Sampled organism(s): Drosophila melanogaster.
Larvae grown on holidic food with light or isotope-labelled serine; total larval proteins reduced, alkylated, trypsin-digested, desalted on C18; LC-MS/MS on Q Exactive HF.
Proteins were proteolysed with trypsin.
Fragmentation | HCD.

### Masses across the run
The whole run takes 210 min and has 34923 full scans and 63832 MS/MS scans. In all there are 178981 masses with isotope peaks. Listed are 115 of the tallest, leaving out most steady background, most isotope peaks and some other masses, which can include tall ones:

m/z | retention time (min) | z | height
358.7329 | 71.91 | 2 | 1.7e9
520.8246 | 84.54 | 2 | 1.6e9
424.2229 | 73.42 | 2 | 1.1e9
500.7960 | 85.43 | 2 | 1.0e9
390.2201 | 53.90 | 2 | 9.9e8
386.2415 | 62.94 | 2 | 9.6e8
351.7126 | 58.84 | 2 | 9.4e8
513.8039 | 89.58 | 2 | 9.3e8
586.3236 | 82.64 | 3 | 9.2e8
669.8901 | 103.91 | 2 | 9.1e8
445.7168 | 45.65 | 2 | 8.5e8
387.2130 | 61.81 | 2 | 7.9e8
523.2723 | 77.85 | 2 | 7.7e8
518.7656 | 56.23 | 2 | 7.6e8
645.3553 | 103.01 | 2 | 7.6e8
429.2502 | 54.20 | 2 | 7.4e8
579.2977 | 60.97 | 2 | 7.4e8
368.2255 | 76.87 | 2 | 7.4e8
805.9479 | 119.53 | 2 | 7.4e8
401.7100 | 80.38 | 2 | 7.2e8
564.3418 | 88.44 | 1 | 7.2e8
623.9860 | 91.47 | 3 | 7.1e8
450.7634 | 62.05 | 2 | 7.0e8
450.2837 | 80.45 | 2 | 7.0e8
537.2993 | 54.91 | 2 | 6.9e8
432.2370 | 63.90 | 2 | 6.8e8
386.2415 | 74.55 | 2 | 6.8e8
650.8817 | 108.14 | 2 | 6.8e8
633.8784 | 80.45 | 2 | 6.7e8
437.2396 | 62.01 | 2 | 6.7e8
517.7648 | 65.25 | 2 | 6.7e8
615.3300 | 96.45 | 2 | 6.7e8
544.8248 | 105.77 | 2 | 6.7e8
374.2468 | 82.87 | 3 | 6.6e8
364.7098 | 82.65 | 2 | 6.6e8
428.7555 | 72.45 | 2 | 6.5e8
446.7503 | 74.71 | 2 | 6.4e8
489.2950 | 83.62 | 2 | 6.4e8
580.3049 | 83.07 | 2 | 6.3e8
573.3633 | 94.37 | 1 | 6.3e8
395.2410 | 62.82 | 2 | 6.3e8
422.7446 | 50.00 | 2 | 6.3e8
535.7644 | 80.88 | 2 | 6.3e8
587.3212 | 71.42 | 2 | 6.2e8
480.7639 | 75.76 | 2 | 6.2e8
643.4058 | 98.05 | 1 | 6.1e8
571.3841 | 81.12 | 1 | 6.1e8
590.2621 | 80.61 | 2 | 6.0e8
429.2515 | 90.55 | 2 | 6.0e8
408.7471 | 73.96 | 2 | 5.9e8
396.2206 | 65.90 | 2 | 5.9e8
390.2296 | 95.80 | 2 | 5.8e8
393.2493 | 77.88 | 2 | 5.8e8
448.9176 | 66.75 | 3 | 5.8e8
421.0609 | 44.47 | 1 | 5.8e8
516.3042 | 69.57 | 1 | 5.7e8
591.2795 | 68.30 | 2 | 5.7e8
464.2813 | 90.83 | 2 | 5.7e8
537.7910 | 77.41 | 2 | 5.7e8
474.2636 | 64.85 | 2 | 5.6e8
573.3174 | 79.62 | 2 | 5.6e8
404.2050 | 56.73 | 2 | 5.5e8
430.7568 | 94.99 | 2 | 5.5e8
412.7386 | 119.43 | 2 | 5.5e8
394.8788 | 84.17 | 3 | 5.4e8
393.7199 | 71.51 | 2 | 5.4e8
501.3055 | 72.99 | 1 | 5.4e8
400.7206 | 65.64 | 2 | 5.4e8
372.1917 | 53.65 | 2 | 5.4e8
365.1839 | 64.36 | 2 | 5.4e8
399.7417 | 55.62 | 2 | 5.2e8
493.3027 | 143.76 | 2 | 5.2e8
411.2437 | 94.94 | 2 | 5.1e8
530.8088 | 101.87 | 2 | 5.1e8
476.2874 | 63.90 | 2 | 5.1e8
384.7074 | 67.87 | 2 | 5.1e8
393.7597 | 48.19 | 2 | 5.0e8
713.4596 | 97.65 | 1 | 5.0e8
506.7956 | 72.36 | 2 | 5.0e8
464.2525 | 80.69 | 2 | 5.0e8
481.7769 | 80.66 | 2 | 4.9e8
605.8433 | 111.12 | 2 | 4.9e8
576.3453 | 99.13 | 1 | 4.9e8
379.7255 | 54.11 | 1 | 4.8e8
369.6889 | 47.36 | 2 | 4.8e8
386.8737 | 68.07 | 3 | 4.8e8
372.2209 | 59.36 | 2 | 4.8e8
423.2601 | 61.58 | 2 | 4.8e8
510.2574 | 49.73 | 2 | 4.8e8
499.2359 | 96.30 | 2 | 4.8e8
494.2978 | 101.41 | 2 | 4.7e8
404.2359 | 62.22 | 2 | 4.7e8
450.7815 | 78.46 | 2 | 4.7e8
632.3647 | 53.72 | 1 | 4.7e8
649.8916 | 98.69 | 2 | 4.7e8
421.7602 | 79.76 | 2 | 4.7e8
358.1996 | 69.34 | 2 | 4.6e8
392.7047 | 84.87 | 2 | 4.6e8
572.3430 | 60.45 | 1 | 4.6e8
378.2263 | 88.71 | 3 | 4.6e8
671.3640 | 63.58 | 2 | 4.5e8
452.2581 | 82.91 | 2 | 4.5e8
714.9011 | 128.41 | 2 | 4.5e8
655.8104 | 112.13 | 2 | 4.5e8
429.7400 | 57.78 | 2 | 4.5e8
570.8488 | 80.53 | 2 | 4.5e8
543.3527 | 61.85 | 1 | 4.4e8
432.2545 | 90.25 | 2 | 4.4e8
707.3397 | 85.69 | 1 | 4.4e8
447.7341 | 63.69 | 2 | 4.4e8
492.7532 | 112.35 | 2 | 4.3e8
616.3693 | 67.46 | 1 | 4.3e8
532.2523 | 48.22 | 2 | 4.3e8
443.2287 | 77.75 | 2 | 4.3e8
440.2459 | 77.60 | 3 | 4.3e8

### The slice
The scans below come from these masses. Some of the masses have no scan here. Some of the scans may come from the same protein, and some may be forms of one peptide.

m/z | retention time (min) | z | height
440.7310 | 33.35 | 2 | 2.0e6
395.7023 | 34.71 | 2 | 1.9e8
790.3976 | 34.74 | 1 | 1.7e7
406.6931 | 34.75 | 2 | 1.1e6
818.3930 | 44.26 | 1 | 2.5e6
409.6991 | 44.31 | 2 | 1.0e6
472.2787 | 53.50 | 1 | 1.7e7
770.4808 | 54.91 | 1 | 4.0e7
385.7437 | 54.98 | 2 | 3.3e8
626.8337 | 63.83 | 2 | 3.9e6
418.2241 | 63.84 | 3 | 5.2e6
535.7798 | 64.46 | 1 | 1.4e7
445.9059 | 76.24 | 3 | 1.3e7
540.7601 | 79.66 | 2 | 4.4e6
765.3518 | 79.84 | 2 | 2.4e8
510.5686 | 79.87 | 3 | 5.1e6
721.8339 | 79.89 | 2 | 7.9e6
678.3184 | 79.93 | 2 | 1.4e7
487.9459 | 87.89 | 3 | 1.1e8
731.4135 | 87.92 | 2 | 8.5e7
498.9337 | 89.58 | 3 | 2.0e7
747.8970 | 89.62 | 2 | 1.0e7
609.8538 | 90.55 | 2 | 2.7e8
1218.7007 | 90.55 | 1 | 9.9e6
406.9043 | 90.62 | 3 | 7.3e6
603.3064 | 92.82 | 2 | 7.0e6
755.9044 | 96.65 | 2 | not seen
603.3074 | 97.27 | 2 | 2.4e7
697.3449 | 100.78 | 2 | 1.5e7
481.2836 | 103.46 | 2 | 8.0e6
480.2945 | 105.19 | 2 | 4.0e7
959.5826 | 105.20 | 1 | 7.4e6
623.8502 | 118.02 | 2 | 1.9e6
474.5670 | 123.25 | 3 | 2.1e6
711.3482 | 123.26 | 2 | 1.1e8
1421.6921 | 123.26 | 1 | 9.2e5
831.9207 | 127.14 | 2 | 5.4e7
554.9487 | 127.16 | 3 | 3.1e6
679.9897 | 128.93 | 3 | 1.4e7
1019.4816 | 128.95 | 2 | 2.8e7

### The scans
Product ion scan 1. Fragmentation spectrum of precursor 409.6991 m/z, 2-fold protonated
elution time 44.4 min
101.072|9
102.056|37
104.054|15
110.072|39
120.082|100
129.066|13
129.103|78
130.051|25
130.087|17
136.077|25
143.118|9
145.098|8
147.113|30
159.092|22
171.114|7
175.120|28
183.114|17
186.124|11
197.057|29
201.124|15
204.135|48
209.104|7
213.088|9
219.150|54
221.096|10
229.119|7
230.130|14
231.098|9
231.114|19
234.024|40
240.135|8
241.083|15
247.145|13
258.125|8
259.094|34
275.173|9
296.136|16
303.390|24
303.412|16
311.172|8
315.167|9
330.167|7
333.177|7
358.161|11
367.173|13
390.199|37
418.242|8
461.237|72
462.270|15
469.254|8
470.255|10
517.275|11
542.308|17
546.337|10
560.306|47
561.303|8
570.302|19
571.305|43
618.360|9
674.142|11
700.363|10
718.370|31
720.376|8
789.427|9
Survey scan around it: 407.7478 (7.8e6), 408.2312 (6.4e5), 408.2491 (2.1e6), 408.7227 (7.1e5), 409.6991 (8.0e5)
First choice: [Formyl]-TEVAGEGK - 90%
Source protein: Probable enoyl-CoA hydratase, mitochondrial (Echs1, Q7JR58)
Fragment annotation: {"102.056": "a1", "129.103": "y1-H2O", "130.051": "b1", "130.087": "y1-NH3", "147.113": "y1", "186.124": "y2-H2O", "204.135": "y2", "231.098": "a2", "241.083": "b2-H2O", "259.094": "b2", "315.167": "y3-H2O", "330.167": "a3", "333.177": "y3", "358.161": "b3", "390.199": "y4", "461.237": "y5", "560.306": "y6"}

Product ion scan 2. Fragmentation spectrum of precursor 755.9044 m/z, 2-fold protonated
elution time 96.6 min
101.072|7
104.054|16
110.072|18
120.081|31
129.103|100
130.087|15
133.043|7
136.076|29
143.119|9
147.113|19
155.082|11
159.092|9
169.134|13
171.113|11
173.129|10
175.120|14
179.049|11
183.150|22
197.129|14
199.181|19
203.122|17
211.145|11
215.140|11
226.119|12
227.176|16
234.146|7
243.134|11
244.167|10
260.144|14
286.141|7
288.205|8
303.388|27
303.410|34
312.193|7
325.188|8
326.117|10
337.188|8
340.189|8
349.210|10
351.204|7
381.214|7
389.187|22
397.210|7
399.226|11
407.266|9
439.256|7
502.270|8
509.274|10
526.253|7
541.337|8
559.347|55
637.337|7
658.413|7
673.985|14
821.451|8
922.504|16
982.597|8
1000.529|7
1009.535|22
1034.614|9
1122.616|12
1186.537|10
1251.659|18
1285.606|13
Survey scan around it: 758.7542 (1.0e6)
First choice: MKELSTALQQFSK - 99%
Source protein: Probable enoyl-CoA hydratase, mitochondrial (Echs1, Q7JR58)
Fragment annotation: {"101.072": "imm(Q)", "104.054": "imm(M)", "120.081": "imm(F)", "129.103": "y1-H2O", "130.087": "y1-NH3", "147.113": "y1", "234.146": "y2", "260.144": "b2", "381.214": "y3", "389.187": "b3", "502.270": "b4", "509.274": "y4", "637.337": "y5", "821.451": "y7", "922.504": "y8", "1009.535": "y9", "1122.616": "y10", "1251.659": "y11"}

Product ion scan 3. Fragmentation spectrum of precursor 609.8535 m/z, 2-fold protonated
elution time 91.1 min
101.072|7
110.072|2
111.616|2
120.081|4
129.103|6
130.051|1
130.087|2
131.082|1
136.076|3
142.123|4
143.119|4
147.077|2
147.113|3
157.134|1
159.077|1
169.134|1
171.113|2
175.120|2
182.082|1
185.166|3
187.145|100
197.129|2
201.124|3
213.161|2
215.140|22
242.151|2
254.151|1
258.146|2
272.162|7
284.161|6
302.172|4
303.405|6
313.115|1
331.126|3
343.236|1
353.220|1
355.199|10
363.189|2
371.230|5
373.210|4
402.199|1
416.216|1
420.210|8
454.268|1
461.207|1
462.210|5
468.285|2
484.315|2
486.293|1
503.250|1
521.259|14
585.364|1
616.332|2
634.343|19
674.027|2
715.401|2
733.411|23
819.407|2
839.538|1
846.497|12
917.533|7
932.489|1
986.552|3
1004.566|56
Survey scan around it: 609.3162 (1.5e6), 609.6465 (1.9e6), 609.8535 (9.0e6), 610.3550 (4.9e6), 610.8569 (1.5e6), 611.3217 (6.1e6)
First choice: TISAIVLTGSEK - 99%
Source protein: Probable enoyl-CoA hydratase, mitochondrial (Echs1, Q7JR58)
Fragment annotation: {"129.103": "y1-H2O", "130.087": "y1-NH3", "131.082": "internal SA-CO", "147.113": "y1", "159.077": "internal SA", "185.166": "internal IV-CO", "187.145": "a2", "197.129": "b2-H2O", "201.124": "internal IS", "213.161": "internal IV", "215.140": "b2", "254.151": "internal ISA-H2O", "258.146": "y2-H2O", "272.162": "internal ISA", "284.161": "b3-H2O", "302.172": "b3", "355.199": "b4-H2O", "363.189": "y3", "371.230": "internal SAIV", "373.210": "b4", "402.199": "y4-H2O", "420.210": "y4", "468.285": "b5-H2O", "486.293": "b5", "503.250": "y5-H2O", "521.259": "y5", "585.364": "b6", "616.332": "y6-H2O", "634.343": "y6", "715.401": "y7-H2O", "733.411": "y7", "846.497": "y8", "917.533": "y9", "986.552": "y10-H2O", "1004.566": "y10"}

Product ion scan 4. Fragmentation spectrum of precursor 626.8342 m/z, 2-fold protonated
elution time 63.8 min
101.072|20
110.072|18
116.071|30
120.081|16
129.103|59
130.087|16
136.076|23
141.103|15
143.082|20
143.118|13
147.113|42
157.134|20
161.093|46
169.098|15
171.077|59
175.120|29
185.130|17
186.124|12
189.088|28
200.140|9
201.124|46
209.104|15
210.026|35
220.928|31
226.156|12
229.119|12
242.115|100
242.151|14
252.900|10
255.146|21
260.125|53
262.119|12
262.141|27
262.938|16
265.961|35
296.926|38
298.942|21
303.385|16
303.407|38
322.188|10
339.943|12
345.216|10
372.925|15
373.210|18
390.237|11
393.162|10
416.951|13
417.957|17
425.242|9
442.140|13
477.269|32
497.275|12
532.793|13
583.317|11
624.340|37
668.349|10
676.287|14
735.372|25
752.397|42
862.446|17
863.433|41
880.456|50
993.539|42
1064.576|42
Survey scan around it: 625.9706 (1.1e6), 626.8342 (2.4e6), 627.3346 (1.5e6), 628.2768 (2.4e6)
First choice: STALQQFSKDK - 99%
Source protein: Probable enoyl-CoA hydratase, mitochondrial (Echs1, Q7JR58)
Fragment annotation: {"101.072": "imm(Q)", "120.081": "imm(F)", "129.103": "y1-H2O", "130.087": "y1-NH3", "147.113": "y1", "157.134": "internal AL-CO", "161.093": "a2", "171.077": "b2-H2O", "185.130": "internal AL", "189.088": "b2", "242.115": "b3-H2O", "242.151": "internal LQ", "260.125": "b3", "262.141": "y2", "345.216": "a4", "373.210": "b4", "390.237": "y3", "477.269": "y4", "497.275": "y8^2", "532.793": "y9^2", "583.317": "y10^2", "624.340": "y5", "735.372": "y6-NH3", "752.397": "y6", "862.446": "y7-H2O", "863.433": "b8", "880.456": "y7", "993.539": "y8", "1064.576": "y9"}

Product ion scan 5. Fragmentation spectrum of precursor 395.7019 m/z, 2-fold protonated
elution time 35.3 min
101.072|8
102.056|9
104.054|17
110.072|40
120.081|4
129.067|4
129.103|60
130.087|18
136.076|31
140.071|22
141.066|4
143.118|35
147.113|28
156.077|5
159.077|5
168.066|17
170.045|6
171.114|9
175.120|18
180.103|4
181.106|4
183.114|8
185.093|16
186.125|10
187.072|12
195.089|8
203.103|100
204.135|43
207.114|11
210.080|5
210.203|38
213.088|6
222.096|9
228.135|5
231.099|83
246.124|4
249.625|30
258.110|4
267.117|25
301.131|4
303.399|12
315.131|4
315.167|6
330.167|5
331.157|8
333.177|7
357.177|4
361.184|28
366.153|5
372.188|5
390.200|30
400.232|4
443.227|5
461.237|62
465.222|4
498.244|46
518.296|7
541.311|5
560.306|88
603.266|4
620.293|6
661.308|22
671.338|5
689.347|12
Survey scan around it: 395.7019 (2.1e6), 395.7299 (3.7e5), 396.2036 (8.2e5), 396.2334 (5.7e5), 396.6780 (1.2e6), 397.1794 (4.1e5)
Relative to scan 1, the neutral mass is about 27.99 Da lighter. Shared peaks include that scan's y1, y2, y3, y4, y5 and y6. Moved by the same mass: that scan's b2 to 231.099, b3 to 330.167.
First choice: TEVAGEGK - 99%
Source protein: Probable enoyl-CoA hydratase, mitochondrial (Echs1, Q7JR58)
Fragment annotation: {"101.072": "internal AG-CO", "102.056": "imm(E)", "129.067": "internal AG", "129.103": "y1-H2O", "130.087": "y1-NH3", "143.118": "internal VA-CO", "147.113": "y1", "159.077": "internal GE-CO", "171.114": "internal VA", "186.125": "y2-H2O", "187.072": "internal GE", "203.103": "a2", "204.135": "y2", "213.088": "b2-H2O", "228.135": "internal VAG", "231.099": "b2", "258.110": "internal AGE", "315.131": "internal AGEG", "315.167": "y3-H2O", "330.167": "b3", "333.177": "y3", "357.177": "internal EVAG", "372.188": "y4-H2O", "390.200": "y4", "443.227": "y5-H2O", "461.237": "y5", "560.306": "y6", "671.338": "y7-H2O", "689.347": "y7"}

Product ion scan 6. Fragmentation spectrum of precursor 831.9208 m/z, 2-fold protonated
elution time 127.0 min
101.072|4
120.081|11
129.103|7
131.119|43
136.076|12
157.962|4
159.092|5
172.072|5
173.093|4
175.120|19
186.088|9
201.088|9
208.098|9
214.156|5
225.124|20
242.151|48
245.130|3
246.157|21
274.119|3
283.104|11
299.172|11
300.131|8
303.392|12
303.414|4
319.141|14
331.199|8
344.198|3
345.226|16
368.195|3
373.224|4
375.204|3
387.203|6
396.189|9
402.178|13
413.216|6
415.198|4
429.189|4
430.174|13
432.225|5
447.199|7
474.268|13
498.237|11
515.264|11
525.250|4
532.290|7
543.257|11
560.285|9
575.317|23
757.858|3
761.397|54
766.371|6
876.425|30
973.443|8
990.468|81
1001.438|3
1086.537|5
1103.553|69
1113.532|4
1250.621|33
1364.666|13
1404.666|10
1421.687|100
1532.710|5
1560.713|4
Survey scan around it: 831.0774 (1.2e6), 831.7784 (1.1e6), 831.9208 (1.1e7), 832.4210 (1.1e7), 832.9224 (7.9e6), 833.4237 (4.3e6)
First choice: IQGNFLNDWTEVAR - 99%
Source protein: Probable enoyl-CoA hydratase, mitochondrial (Echs1, Q7JR58)
Fragment annotation: {"101.072": "imm(Q)", "120.081": "imm(F)", "159.092": "imm(W)", "172.072": "internal GN", "175.120": "y1", "186.088": "internal QG", "214.156": "a2", "225.124": "b2-NH3", "242.151": "b2", "246.157": "y2", "299.172": "b3", "300.131": "internal QGN", "319.141": "internal GNF", "345.226": "y3", "375.204": "internal NFL", "396.189": "b4-NH3", "413.216": "b4", "432.225": "internal GNFL", "447.199": "internal QGNF", "474.268": "y4", "532.290": "a5", "543.257": "b5-NH3", "560.285": "b5", "575.317": "y5", "761.397": "y6", "766.371": "y13-H2O^2", "876.425": "y7", "973.443": "y8-NH3", "990.468": "y8", "1103.553": "y9", "1250.621": "y10", "1364.666": "y11", "1404.666": "y12-NH3", "1421.687": "y12", "1532.710": "y13-NH3"}

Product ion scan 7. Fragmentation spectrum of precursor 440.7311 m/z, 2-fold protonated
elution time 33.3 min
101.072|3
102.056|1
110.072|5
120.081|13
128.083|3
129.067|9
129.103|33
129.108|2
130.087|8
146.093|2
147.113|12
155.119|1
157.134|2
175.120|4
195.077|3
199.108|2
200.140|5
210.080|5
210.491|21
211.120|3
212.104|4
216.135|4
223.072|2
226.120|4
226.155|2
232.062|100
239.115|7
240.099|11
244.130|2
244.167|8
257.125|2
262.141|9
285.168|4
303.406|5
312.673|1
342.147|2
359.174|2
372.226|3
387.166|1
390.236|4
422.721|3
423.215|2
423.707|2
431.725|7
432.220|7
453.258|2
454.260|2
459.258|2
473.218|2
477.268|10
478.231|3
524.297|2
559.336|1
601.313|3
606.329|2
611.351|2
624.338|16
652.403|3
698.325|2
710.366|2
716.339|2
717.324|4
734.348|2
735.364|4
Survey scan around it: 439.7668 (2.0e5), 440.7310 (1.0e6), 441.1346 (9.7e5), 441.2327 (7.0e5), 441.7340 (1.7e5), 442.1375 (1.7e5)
Compared with scan 4, this peptide measures about 372.21 Da lighter. Shared peaks include scan 4's y1, y2, y3, y4 and y5.
First choice: QQFSKDK - 99%
Source protein: Probable enoyl-CoA hydratase, mitochondrial (Echs1, Q7JR58)
Fragment annotation: {"101.072": "a1", "120.081": "imm(F)", "129.103": "y1-H2O", "130.087": "y1-NH3", "147.113": "y1", "239.115": "b2-H2O", "240.099": "b2-NH3", "244.130": "y2-H2O", "257.125": "b2", "262.141": "y2", "312.673": "y5^2", "372.226": "y3-H2O", "387.166": "b3-NH3", "390.236": "y3", "431.725": "p-H2O^2", "432.220": "p-NH3^2", "459.258": "y4-H2O", "473.218": "b4-H2O", "477.268": "y4", "478.231": "internal FSKD", "601.313": "b5-H2O", "606.329": "y5-H2O", "624.338": "y5", "716.339": "b6-H2O", "717.324": "b6-NH3", "734.348": "b6", "735.364": "y6-NH3"}

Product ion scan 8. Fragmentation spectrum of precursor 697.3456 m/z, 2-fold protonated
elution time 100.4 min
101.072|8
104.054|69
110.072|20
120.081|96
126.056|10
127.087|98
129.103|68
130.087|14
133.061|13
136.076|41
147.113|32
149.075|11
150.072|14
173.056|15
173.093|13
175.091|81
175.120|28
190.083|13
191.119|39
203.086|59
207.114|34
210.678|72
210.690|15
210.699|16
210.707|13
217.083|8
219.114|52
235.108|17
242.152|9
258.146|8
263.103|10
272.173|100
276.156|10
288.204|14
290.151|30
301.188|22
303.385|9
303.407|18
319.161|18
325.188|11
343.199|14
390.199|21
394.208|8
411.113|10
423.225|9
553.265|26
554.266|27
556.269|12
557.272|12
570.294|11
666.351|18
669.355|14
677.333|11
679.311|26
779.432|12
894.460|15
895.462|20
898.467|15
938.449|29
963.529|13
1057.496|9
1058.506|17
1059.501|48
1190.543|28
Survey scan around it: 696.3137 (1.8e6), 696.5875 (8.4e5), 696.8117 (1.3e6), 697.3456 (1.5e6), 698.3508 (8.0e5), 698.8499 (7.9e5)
First choice: AFAAGADIKEMVGN - 85%
Source protein: Probable enoyl-CoA hydratase, mitochondrial (Echs1, Q7JR58)
Fragment annotation: {"104.054": "imm(M)", "120.081": "imm(F)", "133.061": "y1", "173.056": "y2-NH3", "190.083": "y2", "191.119": "a2", "219.114": "b2", "290.151": "b3", "677.333": "y6"}

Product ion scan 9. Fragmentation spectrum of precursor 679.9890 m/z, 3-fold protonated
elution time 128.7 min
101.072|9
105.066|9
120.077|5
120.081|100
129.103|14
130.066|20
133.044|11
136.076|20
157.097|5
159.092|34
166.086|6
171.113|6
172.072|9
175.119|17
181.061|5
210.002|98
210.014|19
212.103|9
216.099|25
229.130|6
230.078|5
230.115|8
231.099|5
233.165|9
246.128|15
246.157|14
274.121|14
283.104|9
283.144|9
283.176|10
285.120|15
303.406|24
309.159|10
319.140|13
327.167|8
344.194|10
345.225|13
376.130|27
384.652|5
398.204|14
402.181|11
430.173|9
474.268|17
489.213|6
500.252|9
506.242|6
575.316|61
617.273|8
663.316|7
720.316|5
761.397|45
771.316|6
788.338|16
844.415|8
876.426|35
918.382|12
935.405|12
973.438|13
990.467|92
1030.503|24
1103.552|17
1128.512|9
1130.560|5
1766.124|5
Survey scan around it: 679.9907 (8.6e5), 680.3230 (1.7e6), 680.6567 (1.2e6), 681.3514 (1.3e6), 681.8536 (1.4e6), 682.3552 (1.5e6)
Compared with scan 6, this peptide measures about 375.12 Da heavier. The peaks in common include scan 6's y2, y3, y4, y5, y6, y7, y8 and y9. Moved by the same mass: that scan's b2 to 617.273 (b5 here), b4 to 788.338 (b7 here), b5 to 935.405 (b8 here).
First choice: SQC[Carbamidomethyl]IQGNFLNDWTEVAR - 99%
Source protein: Probable enoyl-CoA hydratase, mitochondrial (Echs1, Q7JR58)
Fragment annotation: {"101.072": "imm(Q)", "120.081": "imm(F)", "133.044": "imm(C(cam))", "159.092": "imm(W)", "171.113": "internal VA", "172.072": "internal GN", "175.119": "y1", "216.099": "b2", "229.130": "y2-NH3", "230.078": "internal ND", "231.099": "internal TE", "246.128": "internal C[Carbamidomethyl]I-CO", "246.157": "y2", "274.121": "internal C[Carbamidomethyl]I", "319.140": "internal GNF", "345.225": "y3", "376.130": "b3", "402.181": "internal QC[Carbamidomethyl]I", "474.268": "y4", "489.213": "b4", "575.316": "y5", "617.273": "b5", "761.397": "y6", "771.316": "b7-NH3", "788.338": "b7", "876.426": "y7", "918.382": "b8-NH3", "935.405": "b8", "973.438": "y8-NH3", "990.467": "y8", "1103.552": "y9"}

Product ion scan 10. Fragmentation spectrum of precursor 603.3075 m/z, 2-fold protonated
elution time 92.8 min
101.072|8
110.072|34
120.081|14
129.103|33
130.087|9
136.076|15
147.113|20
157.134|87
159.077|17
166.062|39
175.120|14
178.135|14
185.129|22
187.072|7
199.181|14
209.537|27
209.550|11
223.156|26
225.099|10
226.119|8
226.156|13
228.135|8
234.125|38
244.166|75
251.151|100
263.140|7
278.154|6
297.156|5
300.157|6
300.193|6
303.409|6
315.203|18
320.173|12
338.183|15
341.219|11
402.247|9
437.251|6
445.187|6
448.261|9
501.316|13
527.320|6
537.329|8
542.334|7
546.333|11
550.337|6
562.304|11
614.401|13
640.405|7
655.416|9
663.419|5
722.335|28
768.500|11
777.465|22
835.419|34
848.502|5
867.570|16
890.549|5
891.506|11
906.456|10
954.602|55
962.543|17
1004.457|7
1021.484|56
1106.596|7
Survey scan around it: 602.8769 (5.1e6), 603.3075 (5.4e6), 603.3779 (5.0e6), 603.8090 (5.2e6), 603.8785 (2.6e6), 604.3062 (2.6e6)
First choice: ALN[Deamidated]ALC[Carbamidomethyl]NGLMK - 99%
Source protein: Probable enoyl-CoA hydratase, mitochondrial (Echs1, Q7JR58)
Fragment annotation: {"129.103": "y1-H2O", "130.087": "y1-NH3", "147.113": "y1", "157.134": "a2", "185.129": "b2", "278.154": "y2", "300.157": "b3", "445.187": "internal LC[Carbamidomethyl]NG", "448.261": "y4", "562.304": "y5", "722.335": "y6", "835.419": "y7", "906.456": "y8", "1004.457": "y9-NH3", "1021.484": "y9"}

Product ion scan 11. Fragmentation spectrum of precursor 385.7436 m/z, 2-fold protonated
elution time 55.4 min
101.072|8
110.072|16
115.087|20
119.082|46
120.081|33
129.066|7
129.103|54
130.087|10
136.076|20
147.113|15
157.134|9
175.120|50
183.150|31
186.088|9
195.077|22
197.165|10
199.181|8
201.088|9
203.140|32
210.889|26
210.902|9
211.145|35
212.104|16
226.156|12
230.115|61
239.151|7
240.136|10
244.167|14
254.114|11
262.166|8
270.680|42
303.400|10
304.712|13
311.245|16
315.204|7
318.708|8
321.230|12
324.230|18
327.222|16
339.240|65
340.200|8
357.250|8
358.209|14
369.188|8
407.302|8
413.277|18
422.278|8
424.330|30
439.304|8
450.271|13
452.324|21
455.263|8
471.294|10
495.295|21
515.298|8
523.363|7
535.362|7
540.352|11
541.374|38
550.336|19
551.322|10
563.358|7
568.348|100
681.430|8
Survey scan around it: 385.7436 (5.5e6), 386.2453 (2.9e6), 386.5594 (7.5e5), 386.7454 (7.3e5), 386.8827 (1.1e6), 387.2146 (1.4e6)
First choice: TQKPIIA - 95%
Source protein: Probable enoyl-CoA hydratase, mitochondrial (Echs1, Q7JR58)
Fragment annotation: {"101.072": "imm(Q)", "203.140": "y2", "212.104": "b2-H2O", "230.115": "b2", "324.230": "internal PII", "339.240": "internal KPI", "340.200": "b3-H2O", "358.209": "b3", "413.277": "y4", "452.324": "internal KPII", "455.263": "b4", "540.352": "a5", "541.374": "y5", "550.336": "b5-H2O", "551.322": "b5-NH3", "568.348": "b5", "681.430": "b6"}

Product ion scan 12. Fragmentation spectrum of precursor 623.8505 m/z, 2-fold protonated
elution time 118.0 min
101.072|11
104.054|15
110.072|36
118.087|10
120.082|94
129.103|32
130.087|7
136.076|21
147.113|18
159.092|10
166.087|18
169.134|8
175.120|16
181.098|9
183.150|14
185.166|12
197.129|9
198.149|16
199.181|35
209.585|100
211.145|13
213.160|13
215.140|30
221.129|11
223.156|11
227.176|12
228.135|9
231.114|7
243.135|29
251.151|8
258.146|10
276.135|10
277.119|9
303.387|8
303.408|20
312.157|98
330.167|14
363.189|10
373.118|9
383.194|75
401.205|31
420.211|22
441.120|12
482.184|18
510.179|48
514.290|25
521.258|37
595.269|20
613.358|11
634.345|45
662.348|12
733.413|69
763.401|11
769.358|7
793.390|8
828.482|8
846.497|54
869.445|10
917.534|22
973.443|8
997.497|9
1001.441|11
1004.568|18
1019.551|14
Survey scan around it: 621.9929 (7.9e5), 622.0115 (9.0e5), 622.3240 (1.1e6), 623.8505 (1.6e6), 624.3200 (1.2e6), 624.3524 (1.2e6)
Against scan 3, the neutral mass is about 27.99 Da heavier. The peaks in common include scan 3's y3, y4, y5, y6, y7, y8, y9 and y10. Shifted by that mass: scan 3's b2 to 243.135, b3 to 330.167, b4 to 401.205, b5 to 514.290, b6 to 613.358.
First choice: [Formyl]-TISAIVLTGSEK - 90%
Source protein: Probable enoyl-CoA hydratase, mitochondrial (Echs1, Q7JR58)
Fragment annotation: {"129.103": "y1-H2O", "130.087": "y1-NH3", "147.113": "y1", "185.166": "internal IV-CO", "213.160": "internal IV", "215.140": "a2", "243.135": "b2", "258.146": "y2-H2O", "312.157": "b3-H2O", "330.167": "b3", "363.189": "y3", "383.194": "b4-H2O", "401.205": "b4", "420.211": "y4", "514.290": "b5", "521.258": "y5", "613.358": "b6", "634.345": "y6", "733.413": "y7", "828.482": "y8-H2O", "846.497": "y8", "917.534": "y9", "1004.568": "y10"}

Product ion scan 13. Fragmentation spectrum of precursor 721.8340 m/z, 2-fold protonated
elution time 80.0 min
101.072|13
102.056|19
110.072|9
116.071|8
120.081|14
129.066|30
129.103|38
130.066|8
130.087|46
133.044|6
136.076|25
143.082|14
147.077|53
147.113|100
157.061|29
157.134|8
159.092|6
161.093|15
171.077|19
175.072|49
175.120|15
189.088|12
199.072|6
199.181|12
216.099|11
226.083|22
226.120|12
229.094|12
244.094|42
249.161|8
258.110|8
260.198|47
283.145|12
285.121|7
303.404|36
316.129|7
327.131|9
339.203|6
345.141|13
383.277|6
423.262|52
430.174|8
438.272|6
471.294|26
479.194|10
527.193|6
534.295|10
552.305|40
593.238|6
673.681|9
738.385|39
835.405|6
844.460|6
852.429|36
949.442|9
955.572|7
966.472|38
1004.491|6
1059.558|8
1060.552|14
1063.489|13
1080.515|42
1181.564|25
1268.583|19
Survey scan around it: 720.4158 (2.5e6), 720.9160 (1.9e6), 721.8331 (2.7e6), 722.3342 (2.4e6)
First choice: SSSTNNNWEYIK - 99%
Source protein: Probable enoyl-CoA hydratase, mitochondrial (Echs1, Q7JR58)
Fragment annotation: {"102.056": "imm(E)", "129.103": "y1-H2O", "130.087": "y1-NH3", "136.076": "imm(Y)", "147.077": "a2", "147.113": "y1", "157.061": "b2-H2O", "159.092": "imm(W)", "161.093": "internal ST-CO", "171.077": "internal ST-H2O", "175.072": "b2", "189.088": "internal ST", "216.099": "internal TN", "229.094": "internal NN", "244.094": "b3-H2O", "260.198": "y2", "316.129": "internal WE", "345.141": "b4-H2O", "423.262": "y3", "430.174": "internal NWE", "479.194": "internal WEY", "534.295": "y4-H2O", "552.305": "y4", "593.238": "internal NWEY", "738.385": "y5", "835.405": "y6-NH3", "852.429": "y6", "949.442": "y7-NH3", "966.472": "y7", "1063.489": "y8-NH3", "1080.515": "y8", "1181.564": "y9"}

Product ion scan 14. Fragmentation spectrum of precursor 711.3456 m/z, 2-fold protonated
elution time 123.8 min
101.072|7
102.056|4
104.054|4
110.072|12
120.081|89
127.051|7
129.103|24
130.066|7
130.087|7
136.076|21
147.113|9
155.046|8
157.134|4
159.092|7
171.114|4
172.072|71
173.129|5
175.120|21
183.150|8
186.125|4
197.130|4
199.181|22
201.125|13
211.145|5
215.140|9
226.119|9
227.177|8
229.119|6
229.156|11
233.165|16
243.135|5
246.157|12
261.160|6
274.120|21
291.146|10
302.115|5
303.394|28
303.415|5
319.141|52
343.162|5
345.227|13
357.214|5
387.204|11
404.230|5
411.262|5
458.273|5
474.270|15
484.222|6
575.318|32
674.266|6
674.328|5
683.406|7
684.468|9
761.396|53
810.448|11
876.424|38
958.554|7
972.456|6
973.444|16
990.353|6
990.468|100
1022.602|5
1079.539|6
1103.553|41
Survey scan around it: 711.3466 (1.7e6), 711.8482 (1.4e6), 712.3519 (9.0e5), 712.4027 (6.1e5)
Compared with scan 6, the neutral mass is about 241.15 Da lighter. Recurring here: that scan's y2, y3, y4, y5, y6, y7, y8 and y9. Shifted by that mass: that scan's b5 to 319.141 (b3 here).
First choice: GNFLNDWTEVAR - 99%
Source protein: Probable enoyl-CoA hydratase, mitochondrial (Echs1, Q7JR58)
Fragment annotation: {"102.056": "imm(E)", "120.081": "imm(F)", "155.046": "b2-NH3", "159.092": "imm(W)", "171.114": "internal VA", "172.072": "b2", "175.120": "y1", "201.125": "internal EV-CO", "229.119": "internal EV", "233.165": "internal FL-CO", "246.157": "y2", "261.160": "internal FL", "291.146": "a3", "302.115": "b3-NH3", "319.141": "b3", "343.162": "internal LND", "345.227": "y3", "474.270": "y4", "575.318": "y5", "674.328": "y11-NH3^2", "761.396": "y6", "876.424": "y7", "972.456": "y8-H2O", "973.444": "y8-NH3", "990.468": "y8", "1103.553": "y9"}

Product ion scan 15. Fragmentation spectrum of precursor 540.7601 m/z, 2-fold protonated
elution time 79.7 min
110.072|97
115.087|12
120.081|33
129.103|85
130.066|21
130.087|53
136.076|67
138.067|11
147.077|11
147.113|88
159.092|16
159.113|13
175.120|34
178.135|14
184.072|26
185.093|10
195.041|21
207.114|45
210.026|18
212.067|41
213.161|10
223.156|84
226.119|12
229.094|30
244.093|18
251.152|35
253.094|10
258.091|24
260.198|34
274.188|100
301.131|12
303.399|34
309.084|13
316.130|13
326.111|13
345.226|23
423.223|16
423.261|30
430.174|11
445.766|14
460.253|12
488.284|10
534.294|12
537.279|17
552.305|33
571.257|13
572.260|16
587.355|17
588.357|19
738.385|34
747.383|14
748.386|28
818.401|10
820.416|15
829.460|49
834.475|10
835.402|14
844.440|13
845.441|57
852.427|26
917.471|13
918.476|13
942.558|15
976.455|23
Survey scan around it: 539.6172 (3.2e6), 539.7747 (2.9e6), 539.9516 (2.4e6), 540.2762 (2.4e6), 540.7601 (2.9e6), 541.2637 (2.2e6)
Relative to scan 13, the neutral mass is about 362.15 Da lighter. Shared peaks include that scan's y1, y2, y3, y4, y5 and y6.
First choice: NNNWEYIK - 99%
Source protein: Probable enoyl-CoA hydratase, mitochondrial (Echs1, Q7JR58)
Fragment annotation: {"129.103": "y1-H2O", "130.087": "y1-NH3", "136.076": "imm(Y)", "147.113": "y1", "159.092": "imm(W)", "212.067": "b2-NH3", "229.094": "b2", "260.198": "y2", "326.111": "b3-NH3", "423.261": "y3", "430.174": "internal NWE", "534.294": "y4-H2O", "552.305": "y4", "738.385": "y5", "835.402": "y6-NH3", "852.427": "y6"}

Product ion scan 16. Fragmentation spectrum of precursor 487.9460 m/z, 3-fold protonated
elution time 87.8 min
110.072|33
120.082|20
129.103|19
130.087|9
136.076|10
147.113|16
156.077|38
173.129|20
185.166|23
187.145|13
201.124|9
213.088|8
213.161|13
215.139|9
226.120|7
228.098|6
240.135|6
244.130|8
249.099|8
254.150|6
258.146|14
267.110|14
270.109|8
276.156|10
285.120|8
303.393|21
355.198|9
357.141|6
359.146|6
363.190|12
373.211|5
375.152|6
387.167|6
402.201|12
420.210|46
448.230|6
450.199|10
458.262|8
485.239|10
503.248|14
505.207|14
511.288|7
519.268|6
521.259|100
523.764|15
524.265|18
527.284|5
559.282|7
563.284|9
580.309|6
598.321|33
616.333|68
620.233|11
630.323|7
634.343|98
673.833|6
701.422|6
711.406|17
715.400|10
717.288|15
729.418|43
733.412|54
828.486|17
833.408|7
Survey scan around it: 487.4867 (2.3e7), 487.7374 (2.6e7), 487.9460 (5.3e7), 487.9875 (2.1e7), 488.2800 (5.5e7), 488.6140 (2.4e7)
Against scan 3, the neutral mass is about 243.12 Da heavier. Shared peaks include that scan's y1, y3, y4, y5, y6 and y7. Shifted by that mass: scan 3's b2 to 458.262 (b4 here), b4 to 616.333 (b6 here), b5 to 729.418 (b7 here), b6 to 828.486 (b8 here).
First choice: DKTISAIVLTGSEK - 99%
Source protein: Probable enoyl-CoA hydratase, mitochondrial (Echs1, Q7JR58)
Fragment annotation: {"129.103": "y1-H2O", "130.087": "y1-NH3", "147.113": "y1", "185.166": "internal IV-CO", "187.145": "internal TI-CO", "213.161": "internal IV", "215.139": "internal TI", "226.120": "b2-H2O", "244.130": "b2", "258.146": "y2-H2O", "276.156": "y2", "363.190": "y3", "373.211": "internal TISA", "375.152": "internal TGSE", "402.201": "y4-H2O", "420.210": "y4", "458.262": "b4", "503.248": "y5-H2O", "521.259": "y5", "527.284": "b5-H2O", "598.321": "b6-H2O", "616.333": "b6", "634.343": "y6", "701.422": "a7", "711.406": "b7-H2O", "715.400": "y7-H2O", "729.418": "b7", "733.412": "y7", "828.486": "b8"}
Further peaks fit a co-eluting peptide: SLFHNPHVNALPDGYEH (4+), giving y1 156.077, b2 201.124, y2 285.120, y4 505.207, y5 620.233, y6 717.288, b7 833.408

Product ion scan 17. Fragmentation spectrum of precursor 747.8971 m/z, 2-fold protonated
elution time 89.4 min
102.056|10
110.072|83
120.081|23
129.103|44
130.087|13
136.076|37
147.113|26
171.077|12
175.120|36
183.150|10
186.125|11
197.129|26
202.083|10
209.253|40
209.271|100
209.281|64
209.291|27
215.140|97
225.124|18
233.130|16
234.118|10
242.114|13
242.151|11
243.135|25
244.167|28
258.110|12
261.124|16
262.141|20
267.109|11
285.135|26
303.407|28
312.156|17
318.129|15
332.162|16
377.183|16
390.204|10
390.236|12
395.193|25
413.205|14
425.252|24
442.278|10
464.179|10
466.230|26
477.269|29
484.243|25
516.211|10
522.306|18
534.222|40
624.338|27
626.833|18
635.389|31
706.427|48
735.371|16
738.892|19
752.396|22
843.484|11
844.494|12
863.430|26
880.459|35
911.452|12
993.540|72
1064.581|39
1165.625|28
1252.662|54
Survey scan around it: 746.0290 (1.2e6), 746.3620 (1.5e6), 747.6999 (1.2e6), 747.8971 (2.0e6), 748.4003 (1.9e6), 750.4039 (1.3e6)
Compared with scan 4, this peptide measures about 242.13 Da heavier. The peaks in common include that scan's y2, y3, y4, y5, y6, y7, y8 and y9.
First choice: ELSTALQQFSKDK - 99%
Source protein: Probable enoyl-CoA hydratase, mitochondrial (Echs1, Q7JR58)
Fragment annotation: {"102.056": "a1", "120.081": "imm(F)", "129.103": "y1-H2O", "130.087": "y1-NH3", "147.113": "y1", "215.140": "a2", "225.124": "b2-H2O", "242.151": "internal LQ", "243.135": "b2", "262.141": "y2", "312.156": "b3-H2O", "390.236": "y3", "413.205": "b4-H2O", "477.269": "y4", "484.243": "b5-H2O", "624.338": "y5", "626.833": "y11^2", "735.371": "y6-NH3", "738.892": "p-H2O^2", "752.396": "y6", "863.430": "y7-NH3", "880.459": "y7", "993.540": "y8", "1064.581": "y9", "1165.625": "y10", "1252.662": "y11"}

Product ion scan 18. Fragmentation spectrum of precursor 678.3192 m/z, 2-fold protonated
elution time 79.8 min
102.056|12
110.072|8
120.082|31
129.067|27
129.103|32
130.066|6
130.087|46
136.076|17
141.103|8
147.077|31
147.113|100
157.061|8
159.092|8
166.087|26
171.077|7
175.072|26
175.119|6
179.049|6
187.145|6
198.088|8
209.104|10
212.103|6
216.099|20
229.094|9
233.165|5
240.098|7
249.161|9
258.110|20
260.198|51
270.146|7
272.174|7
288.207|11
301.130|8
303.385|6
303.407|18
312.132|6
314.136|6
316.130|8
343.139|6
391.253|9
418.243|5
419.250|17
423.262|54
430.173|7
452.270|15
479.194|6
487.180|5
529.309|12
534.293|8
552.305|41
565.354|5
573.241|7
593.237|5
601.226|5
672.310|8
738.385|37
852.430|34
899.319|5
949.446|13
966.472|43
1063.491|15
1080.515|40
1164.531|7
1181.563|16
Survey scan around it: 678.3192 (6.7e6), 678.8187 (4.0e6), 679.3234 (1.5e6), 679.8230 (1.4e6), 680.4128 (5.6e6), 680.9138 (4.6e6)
Relative to scan 13, this peptide measures about 87.03 Da lighter. The peaks in common include scan 13's y2, y3, y4, y5, y6, y7, y8 and y9.
First choice: SSTNNNWEYIK - 99%
Source protein: Probable enoyl-CoA hydratase, mitochondrial (Echs1, Q7JR58)
Fragment annotation: {"102.056": "imm(E)", "129.103": "y1-H2O", "130.087": "y1-NH3", "136.076": "imm(Y)", "147.077": "a2", "147.113": "y1", "157.061": "b2-H2O", "159.092": "imm(W)", "175.072": "b2", "198.088": "internal TN-H2O", "216.099": "internal TN", "229.094": "internal NN", "258.110": "b3-H2O", "260.198": "y2", "301.130": "internal NW", "316.130": "internal WE", "343.139": "internal NNN", "423.262": "y3", "430.173": "internal NWE", "479.194": "internal WEY", "487.180": "b5-NH3", "534.293": "y4-H2O", "552.305": "y4", "593.237": "internal NWEY", "601.226": "b6-NH3", "738.385": "y5", "852.430": "y6", "949.446": "y7-NH3", "966.472": "y7", "1063.491": "y8-NH3", "1080.515": "y8", "1164.531": "y9-NH3", "1181.563": "y9"}

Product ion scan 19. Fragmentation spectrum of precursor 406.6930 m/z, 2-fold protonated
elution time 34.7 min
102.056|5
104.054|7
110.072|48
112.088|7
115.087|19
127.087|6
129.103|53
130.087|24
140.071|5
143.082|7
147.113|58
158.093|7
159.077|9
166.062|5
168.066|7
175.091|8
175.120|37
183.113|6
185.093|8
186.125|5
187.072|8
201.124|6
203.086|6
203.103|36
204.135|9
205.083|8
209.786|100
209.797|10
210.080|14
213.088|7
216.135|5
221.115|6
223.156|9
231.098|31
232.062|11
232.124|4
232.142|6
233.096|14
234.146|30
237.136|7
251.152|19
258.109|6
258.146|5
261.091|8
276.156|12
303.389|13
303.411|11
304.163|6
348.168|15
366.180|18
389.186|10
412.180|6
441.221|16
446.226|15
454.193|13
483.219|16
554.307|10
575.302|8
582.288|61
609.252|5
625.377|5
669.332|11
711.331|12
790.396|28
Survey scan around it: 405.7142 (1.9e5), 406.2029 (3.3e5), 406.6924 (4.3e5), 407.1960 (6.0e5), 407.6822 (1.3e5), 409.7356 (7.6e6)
Against scan 5, the neutral mass is about 21.98 Da heavier. Recurring here: scan 5's b2, y1 and y2. Shifted by that mass: that scan's y4 to 412.180, y5 to 483.219, y6 to 582.288, y7 to 711.331.
First choice: TEVAGEGK, carrying a sodium ion in place of a proton (+21.982 Da) at an undetermined site - 90%
Source protein: Probable enoyl-CoA hydratase, mitochondrial (Echs1, Q7JR58)
Fragment annotation: {"102.056": "imm(E)", "129.103": "y1-H2O", "130.087": "y1-NH3", "147.113": "y1", "186.125": "y2-H2O", "203.103": "a2", "204.135": "y2", "213.088": "b2-H2O", "231.098": "b2", "412.180": "y4", "483.219": "y5", "582.288": "y6", "609.252": "b6", "711.331": "y7"}

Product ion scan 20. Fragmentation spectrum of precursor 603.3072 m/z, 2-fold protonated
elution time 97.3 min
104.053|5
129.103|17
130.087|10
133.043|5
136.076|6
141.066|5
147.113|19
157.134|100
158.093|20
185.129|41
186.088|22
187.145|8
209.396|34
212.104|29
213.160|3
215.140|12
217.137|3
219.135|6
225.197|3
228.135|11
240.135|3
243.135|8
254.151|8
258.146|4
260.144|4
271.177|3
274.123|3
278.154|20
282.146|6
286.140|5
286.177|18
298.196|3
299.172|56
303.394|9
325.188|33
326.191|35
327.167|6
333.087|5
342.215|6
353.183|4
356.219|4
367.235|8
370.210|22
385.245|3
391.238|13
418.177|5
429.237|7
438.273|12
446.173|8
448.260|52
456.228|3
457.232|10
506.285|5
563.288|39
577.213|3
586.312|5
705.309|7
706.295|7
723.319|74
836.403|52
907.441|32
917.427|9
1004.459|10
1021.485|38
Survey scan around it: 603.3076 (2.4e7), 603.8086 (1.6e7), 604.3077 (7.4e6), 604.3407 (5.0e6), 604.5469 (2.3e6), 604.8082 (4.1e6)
Same precursor as scan 10, but 4 min later. A modification may sit on another residue here, which would move the fragments between the two sites. Shared peaks include scan 10's b2, y1, y2, y4 and y9.
First choice: ALNALC[Carbamidomethyl]N[Deamidated]GLMK - 99%
Source protein: Probable enoyl-CoA hydratase, mitochondrial (Echs1, Q7JR58)
Fragment annotation: {"104.053": "imm(M)", "129.103": "y1-H2O", "130.087": "y1-NH3", "133.043": "imm(C(cam))", "147.113": "y1", "157.134": "a2", "158.093": "internal NA-CO", "185.129": "b2", "186.088": "internal NA", "228.135": "internal LN", "260.144": "y2-H2O", "271.177": "a3", "274.123": "internal LC[Carbamidomethyl]", "278.154": "y2", "282.146": "y5^2", "286.140": "internal N[Deamidated]GL", "299.172": "b3", "333.087": "internal C[Carbamidomethyl]N[Deamidated]G", "342.215": "a4", "353.183": "b4-NH3", "370.210": "b4", "391.238": "y3", "446.173": "internal LC[Carbamidomethyl]N[Deamidated]G", "448.260": "y4", "563.288": "y5", "706.295": "y6-NH3", "723.319": "y6", "836.403": "y7", "907.441": "y8", "1004.459": "y9-NH3", "1021.485": "y9"}

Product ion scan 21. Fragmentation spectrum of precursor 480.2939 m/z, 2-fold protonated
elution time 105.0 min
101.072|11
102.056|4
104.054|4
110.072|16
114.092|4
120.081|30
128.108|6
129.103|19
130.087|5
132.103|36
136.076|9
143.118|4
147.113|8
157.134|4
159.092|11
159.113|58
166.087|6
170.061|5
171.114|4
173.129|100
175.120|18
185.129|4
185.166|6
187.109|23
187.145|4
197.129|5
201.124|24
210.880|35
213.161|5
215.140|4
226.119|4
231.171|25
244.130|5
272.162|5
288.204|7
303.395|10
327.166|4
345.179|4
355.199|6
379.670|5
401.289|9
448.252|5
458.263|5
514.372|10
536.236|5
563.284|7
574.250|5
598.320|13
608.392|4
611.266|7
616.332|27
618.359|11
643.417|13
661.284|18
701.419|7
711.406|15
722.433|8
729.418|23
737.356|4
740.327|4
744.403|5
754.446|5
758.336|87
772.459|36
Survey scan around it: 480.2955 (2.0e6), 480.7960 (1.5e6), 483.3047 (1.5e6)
Against scan 16, the neutral mass is about 502.24 Da lighter. Recurring here: that scan's b2, b4, b6 and b7. Shifted by that mass: scan 16's y6 to 132.103 (y1 here), y7 to 231.171 (y2 here).
First choice: DKTISAIVL - 99%
Source protein: Probable enoyl-CoA hydratase, mitochondrial (Echs1, Q7JR58)
Fragment annotation: {"114.092": "y1-H2O", "132.103": "y1", "213.161": "y2-H2O", "226.119": "b2-H2O", "231.171": "y2", "244.130": "b2", "327.166": "b3-H2O", "345.179": "b3", "458.263": "b4", "598.320": "b6-H2O", "616.332": "b6", "701.419": "a7", "711.406": "b7-H2O", "729.418": "b7"}

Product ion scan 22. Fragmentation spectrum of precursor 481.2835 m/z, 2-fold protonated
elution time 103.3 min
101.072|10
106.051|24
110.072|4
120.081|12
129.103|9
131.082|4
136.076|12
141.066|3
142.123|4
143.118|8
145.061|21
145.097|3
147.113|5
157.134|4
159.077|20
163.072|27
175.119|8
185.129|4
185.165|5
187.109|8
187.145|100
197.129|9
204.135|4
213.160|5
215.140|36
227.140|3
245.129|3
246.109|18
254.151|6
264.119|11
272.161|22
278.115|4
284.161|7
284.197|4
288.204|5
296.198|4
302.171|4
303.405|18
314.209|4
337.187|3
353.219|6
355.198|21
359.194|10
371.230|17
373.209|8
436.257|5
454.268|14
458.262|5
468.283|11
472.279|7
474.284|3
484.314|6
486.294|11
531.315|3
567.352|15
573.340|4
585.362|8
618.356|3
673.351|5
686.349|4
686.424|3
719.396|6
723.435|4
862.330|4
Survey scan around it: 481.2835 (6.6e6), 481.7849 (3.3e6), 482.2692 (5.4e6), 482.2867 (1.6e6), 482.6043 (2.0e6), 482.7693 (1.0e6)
Compared with scan 3, the neutral mass is about 257.14 Da lighter. Shared peaks include that scan's b2, b3, b4, b5 and b6. Shifted by that mass: scan 3's y3 to 106.051 (y1 here), y4 to 163.072 (y2 here), y5 to 264.119 (y3 here).
First choice: TISAIVLTGS - 99%
Source protein: Probable enoyl-CoA hydratase, mitochondrial (Echs1, Q7JR58)
Fragment annotation: {"106.051": "y1", "131.082": "internal SA-CO", "141.066": "internal SA-H2O", "145.061": "y2-H2O", "157.134": "internal AI-CO", "159.077": "internal SA", "163.072": "y2", "185.129": "internal AI", "185.165": "internal IV-CO", "187.145": "a2", "197.129": "b2-H2O", "213.160": "internal IV", "215.140": "b2", "246.109": "y3-H2O", "254.151": "internal ISA-H2O", "264.119": "y3", "272.161": "internal ISA", "284.161": "b3-H2O", "284.197": "internal AIV", "296.198": "internal VLT-H2O", "302.171": "b3", "314.209": "internal VLT", "355.198": "b4-H2O", "359.194": "y4-H2O", "371.230": "internal SAIV", "373.209": "b4", "458.262": "y5-H2O", "468.283": "b5-H2O", "472.279": "p-H2O^2", "486.294": "b5", "567.352": "b6-H2O", "585.362": "b6"}

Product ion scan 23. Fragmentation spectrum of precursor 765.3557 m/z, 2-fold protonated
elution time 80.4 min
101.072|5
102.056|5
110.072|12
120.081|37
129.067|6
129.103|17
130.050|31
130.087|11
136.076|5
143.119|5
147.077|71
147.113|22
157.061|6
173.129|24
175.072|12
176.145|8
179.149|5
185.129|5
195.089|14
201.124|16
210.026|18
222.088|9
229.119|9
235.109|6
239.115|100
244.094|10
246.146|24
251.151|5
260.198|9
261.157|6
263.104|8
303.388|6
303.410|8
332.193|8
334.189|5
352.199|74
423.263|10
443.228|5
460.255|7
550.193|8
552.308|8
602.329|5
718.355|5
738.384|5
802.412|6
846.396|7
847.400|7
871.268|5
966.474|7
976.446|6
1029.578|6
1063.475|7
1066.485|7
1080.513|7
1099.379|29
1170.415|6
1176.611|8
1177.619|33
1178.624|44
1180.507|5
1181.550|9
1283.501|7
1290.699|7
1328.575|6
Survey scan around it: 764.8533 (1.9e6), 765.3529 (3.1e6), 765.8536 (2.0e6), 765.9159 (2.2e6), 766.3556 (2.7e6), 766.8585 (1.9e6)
Against scan 13, this peptide measures about 87.04 Da heavier. Shared peaks include that scan's y1, y2, y3, y4, y5, y7, y8 and y9.
First choice: SSSSTNNNWEYIK - 90%
Source protein: Probable enoyl-CoA hydratase, mitochondrial (Echs1, Q7JR58)
Fragment annotation: {"102.056": "imm(E)", "129.103": "y1-H2O", "130.087": "y1-NH3", "136.076": "imm(Y)", "147.077": "a2", "147.113": "y1", "157.061": "b2-H2O", "175.072": "b2", "244.094": "b3-H2O", "260.198": "y2", "423.263": "y3", "552.308": "y4", "738.384": "y5", "966.474": "y7", "1080.513": "y8", "1181.550": "y9"}

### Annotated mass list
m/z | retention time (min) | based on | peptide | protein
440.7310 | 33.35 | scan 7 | QQFSKDK | Echs1
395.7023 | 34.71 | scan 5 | TEVAGEGK | Echs1
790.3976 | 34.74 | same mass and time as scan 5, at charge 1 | TEVAGEGK | Echs1
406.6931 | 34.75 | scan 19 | TEVAGEGK with a sodium ion in place of a proton (+21.982 Da) (unlocalised) | Echs1
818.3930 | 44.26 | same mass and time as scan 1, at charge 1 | [Formyl]-TEVAGEGK | Echs1
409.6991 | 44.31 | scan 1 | [Formyl]-TEVAGEGK | Echs1
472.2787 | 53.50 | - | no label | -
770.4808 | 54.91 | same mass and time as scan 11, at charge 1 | TQKPIIA | Echs1
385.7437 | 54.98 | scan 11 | TQKPIIA | Echs1
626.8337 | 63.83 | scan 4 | STALQQFSKDK | Echs1
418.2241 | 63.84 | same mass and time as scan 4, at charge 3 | STALQQFSKDK | Echs1
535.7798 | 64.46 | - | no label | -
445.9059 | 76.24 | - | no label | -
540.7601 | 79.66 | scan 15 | NNNWEYIK | Echs1
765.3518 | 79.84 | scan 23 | SSSSTNNNWEYIK | Echs1
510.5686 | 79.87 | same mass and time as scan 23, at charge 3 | SSSSTNNNWEYIK | Echs1
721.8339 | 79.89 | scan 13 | SSSTNNNWEYIK | Echs1
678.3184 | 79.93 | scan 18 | SSTNNNWEYIK | Echs1
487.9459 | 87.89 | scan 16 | DKTISAIVLTGSEK | Echs1
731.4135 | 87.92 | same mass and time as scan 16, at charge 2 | DKTISAIVLTGSEK | Echs1
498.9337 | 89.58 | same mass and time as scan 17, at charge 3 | ELSTALQQFSKDK | Echs1
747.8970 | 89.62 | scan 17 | ELSTALQQFSKDK | Echs1
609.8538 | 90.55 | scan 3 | TISAIVLTGSEK | Echs1
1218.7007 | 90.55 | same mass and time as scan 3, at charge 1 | TISAIVLTGSEK | Echs1
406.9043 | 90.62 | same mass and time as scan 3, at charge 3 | TISAIVLTGSEK | Echs1
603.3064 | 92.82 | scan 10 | ALN[Deamidated]ALC[Carbamidomethyl]NGLMK | Echs1
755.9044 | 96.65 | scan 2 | MKELSTALQQFSK | Echs1
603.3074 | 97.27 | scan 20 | ALNALC[Carbamidomethyl]N[Deamidated]GLMK | Echs1
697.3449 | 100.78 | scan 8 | AFAAGADIKEMVGN | Echs1
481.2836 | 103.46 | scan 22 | TISAIVLTGS | Echs1
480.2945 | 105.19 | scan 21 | DKTISAIVL | Echs1
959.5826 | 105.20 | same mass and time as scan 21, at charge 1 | DKTISAIVL | Echs1
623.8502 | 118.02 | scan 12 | [Formyl]-TISAIVLTGSEK | Echs1
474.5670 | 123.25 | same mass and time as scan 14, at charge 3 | GNFLNDWTEVAR | Echs1
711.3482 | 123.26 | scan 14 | GNFLNDWTEVAR | Echs1
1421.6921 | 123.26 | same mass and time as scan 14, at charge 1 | GNFLNDWTEVAR | Echs1
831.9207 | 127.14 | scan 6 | IQGNFLNDWTEVAR | Echs1
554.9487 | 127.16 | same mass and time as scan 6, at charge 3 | IQGNFLNDWTEVAR | Echs1
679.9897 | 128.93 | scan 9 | SQC[Carbamidomethyl]IQGNFLNDWTEVAR | Echs1
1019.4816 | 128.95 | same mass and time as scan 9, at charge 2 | SQC[Carbamidomethyl]IQGNFLNDWTEVAR | Echs1

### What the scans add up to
- Scans 1, 2, 3, 4, 5, 6, 7, 8, 9, 10, 11, 12, 13, 14, 15, 16, 17, 18, 19, 20, 21, 22 and 23: 19 peptides of Probable enoyl-CoA hydratase, mitochondrial (Echs1, Q7JR58). These scans cover residues 30-50, 62-111 and 114-137 of its 295 residues.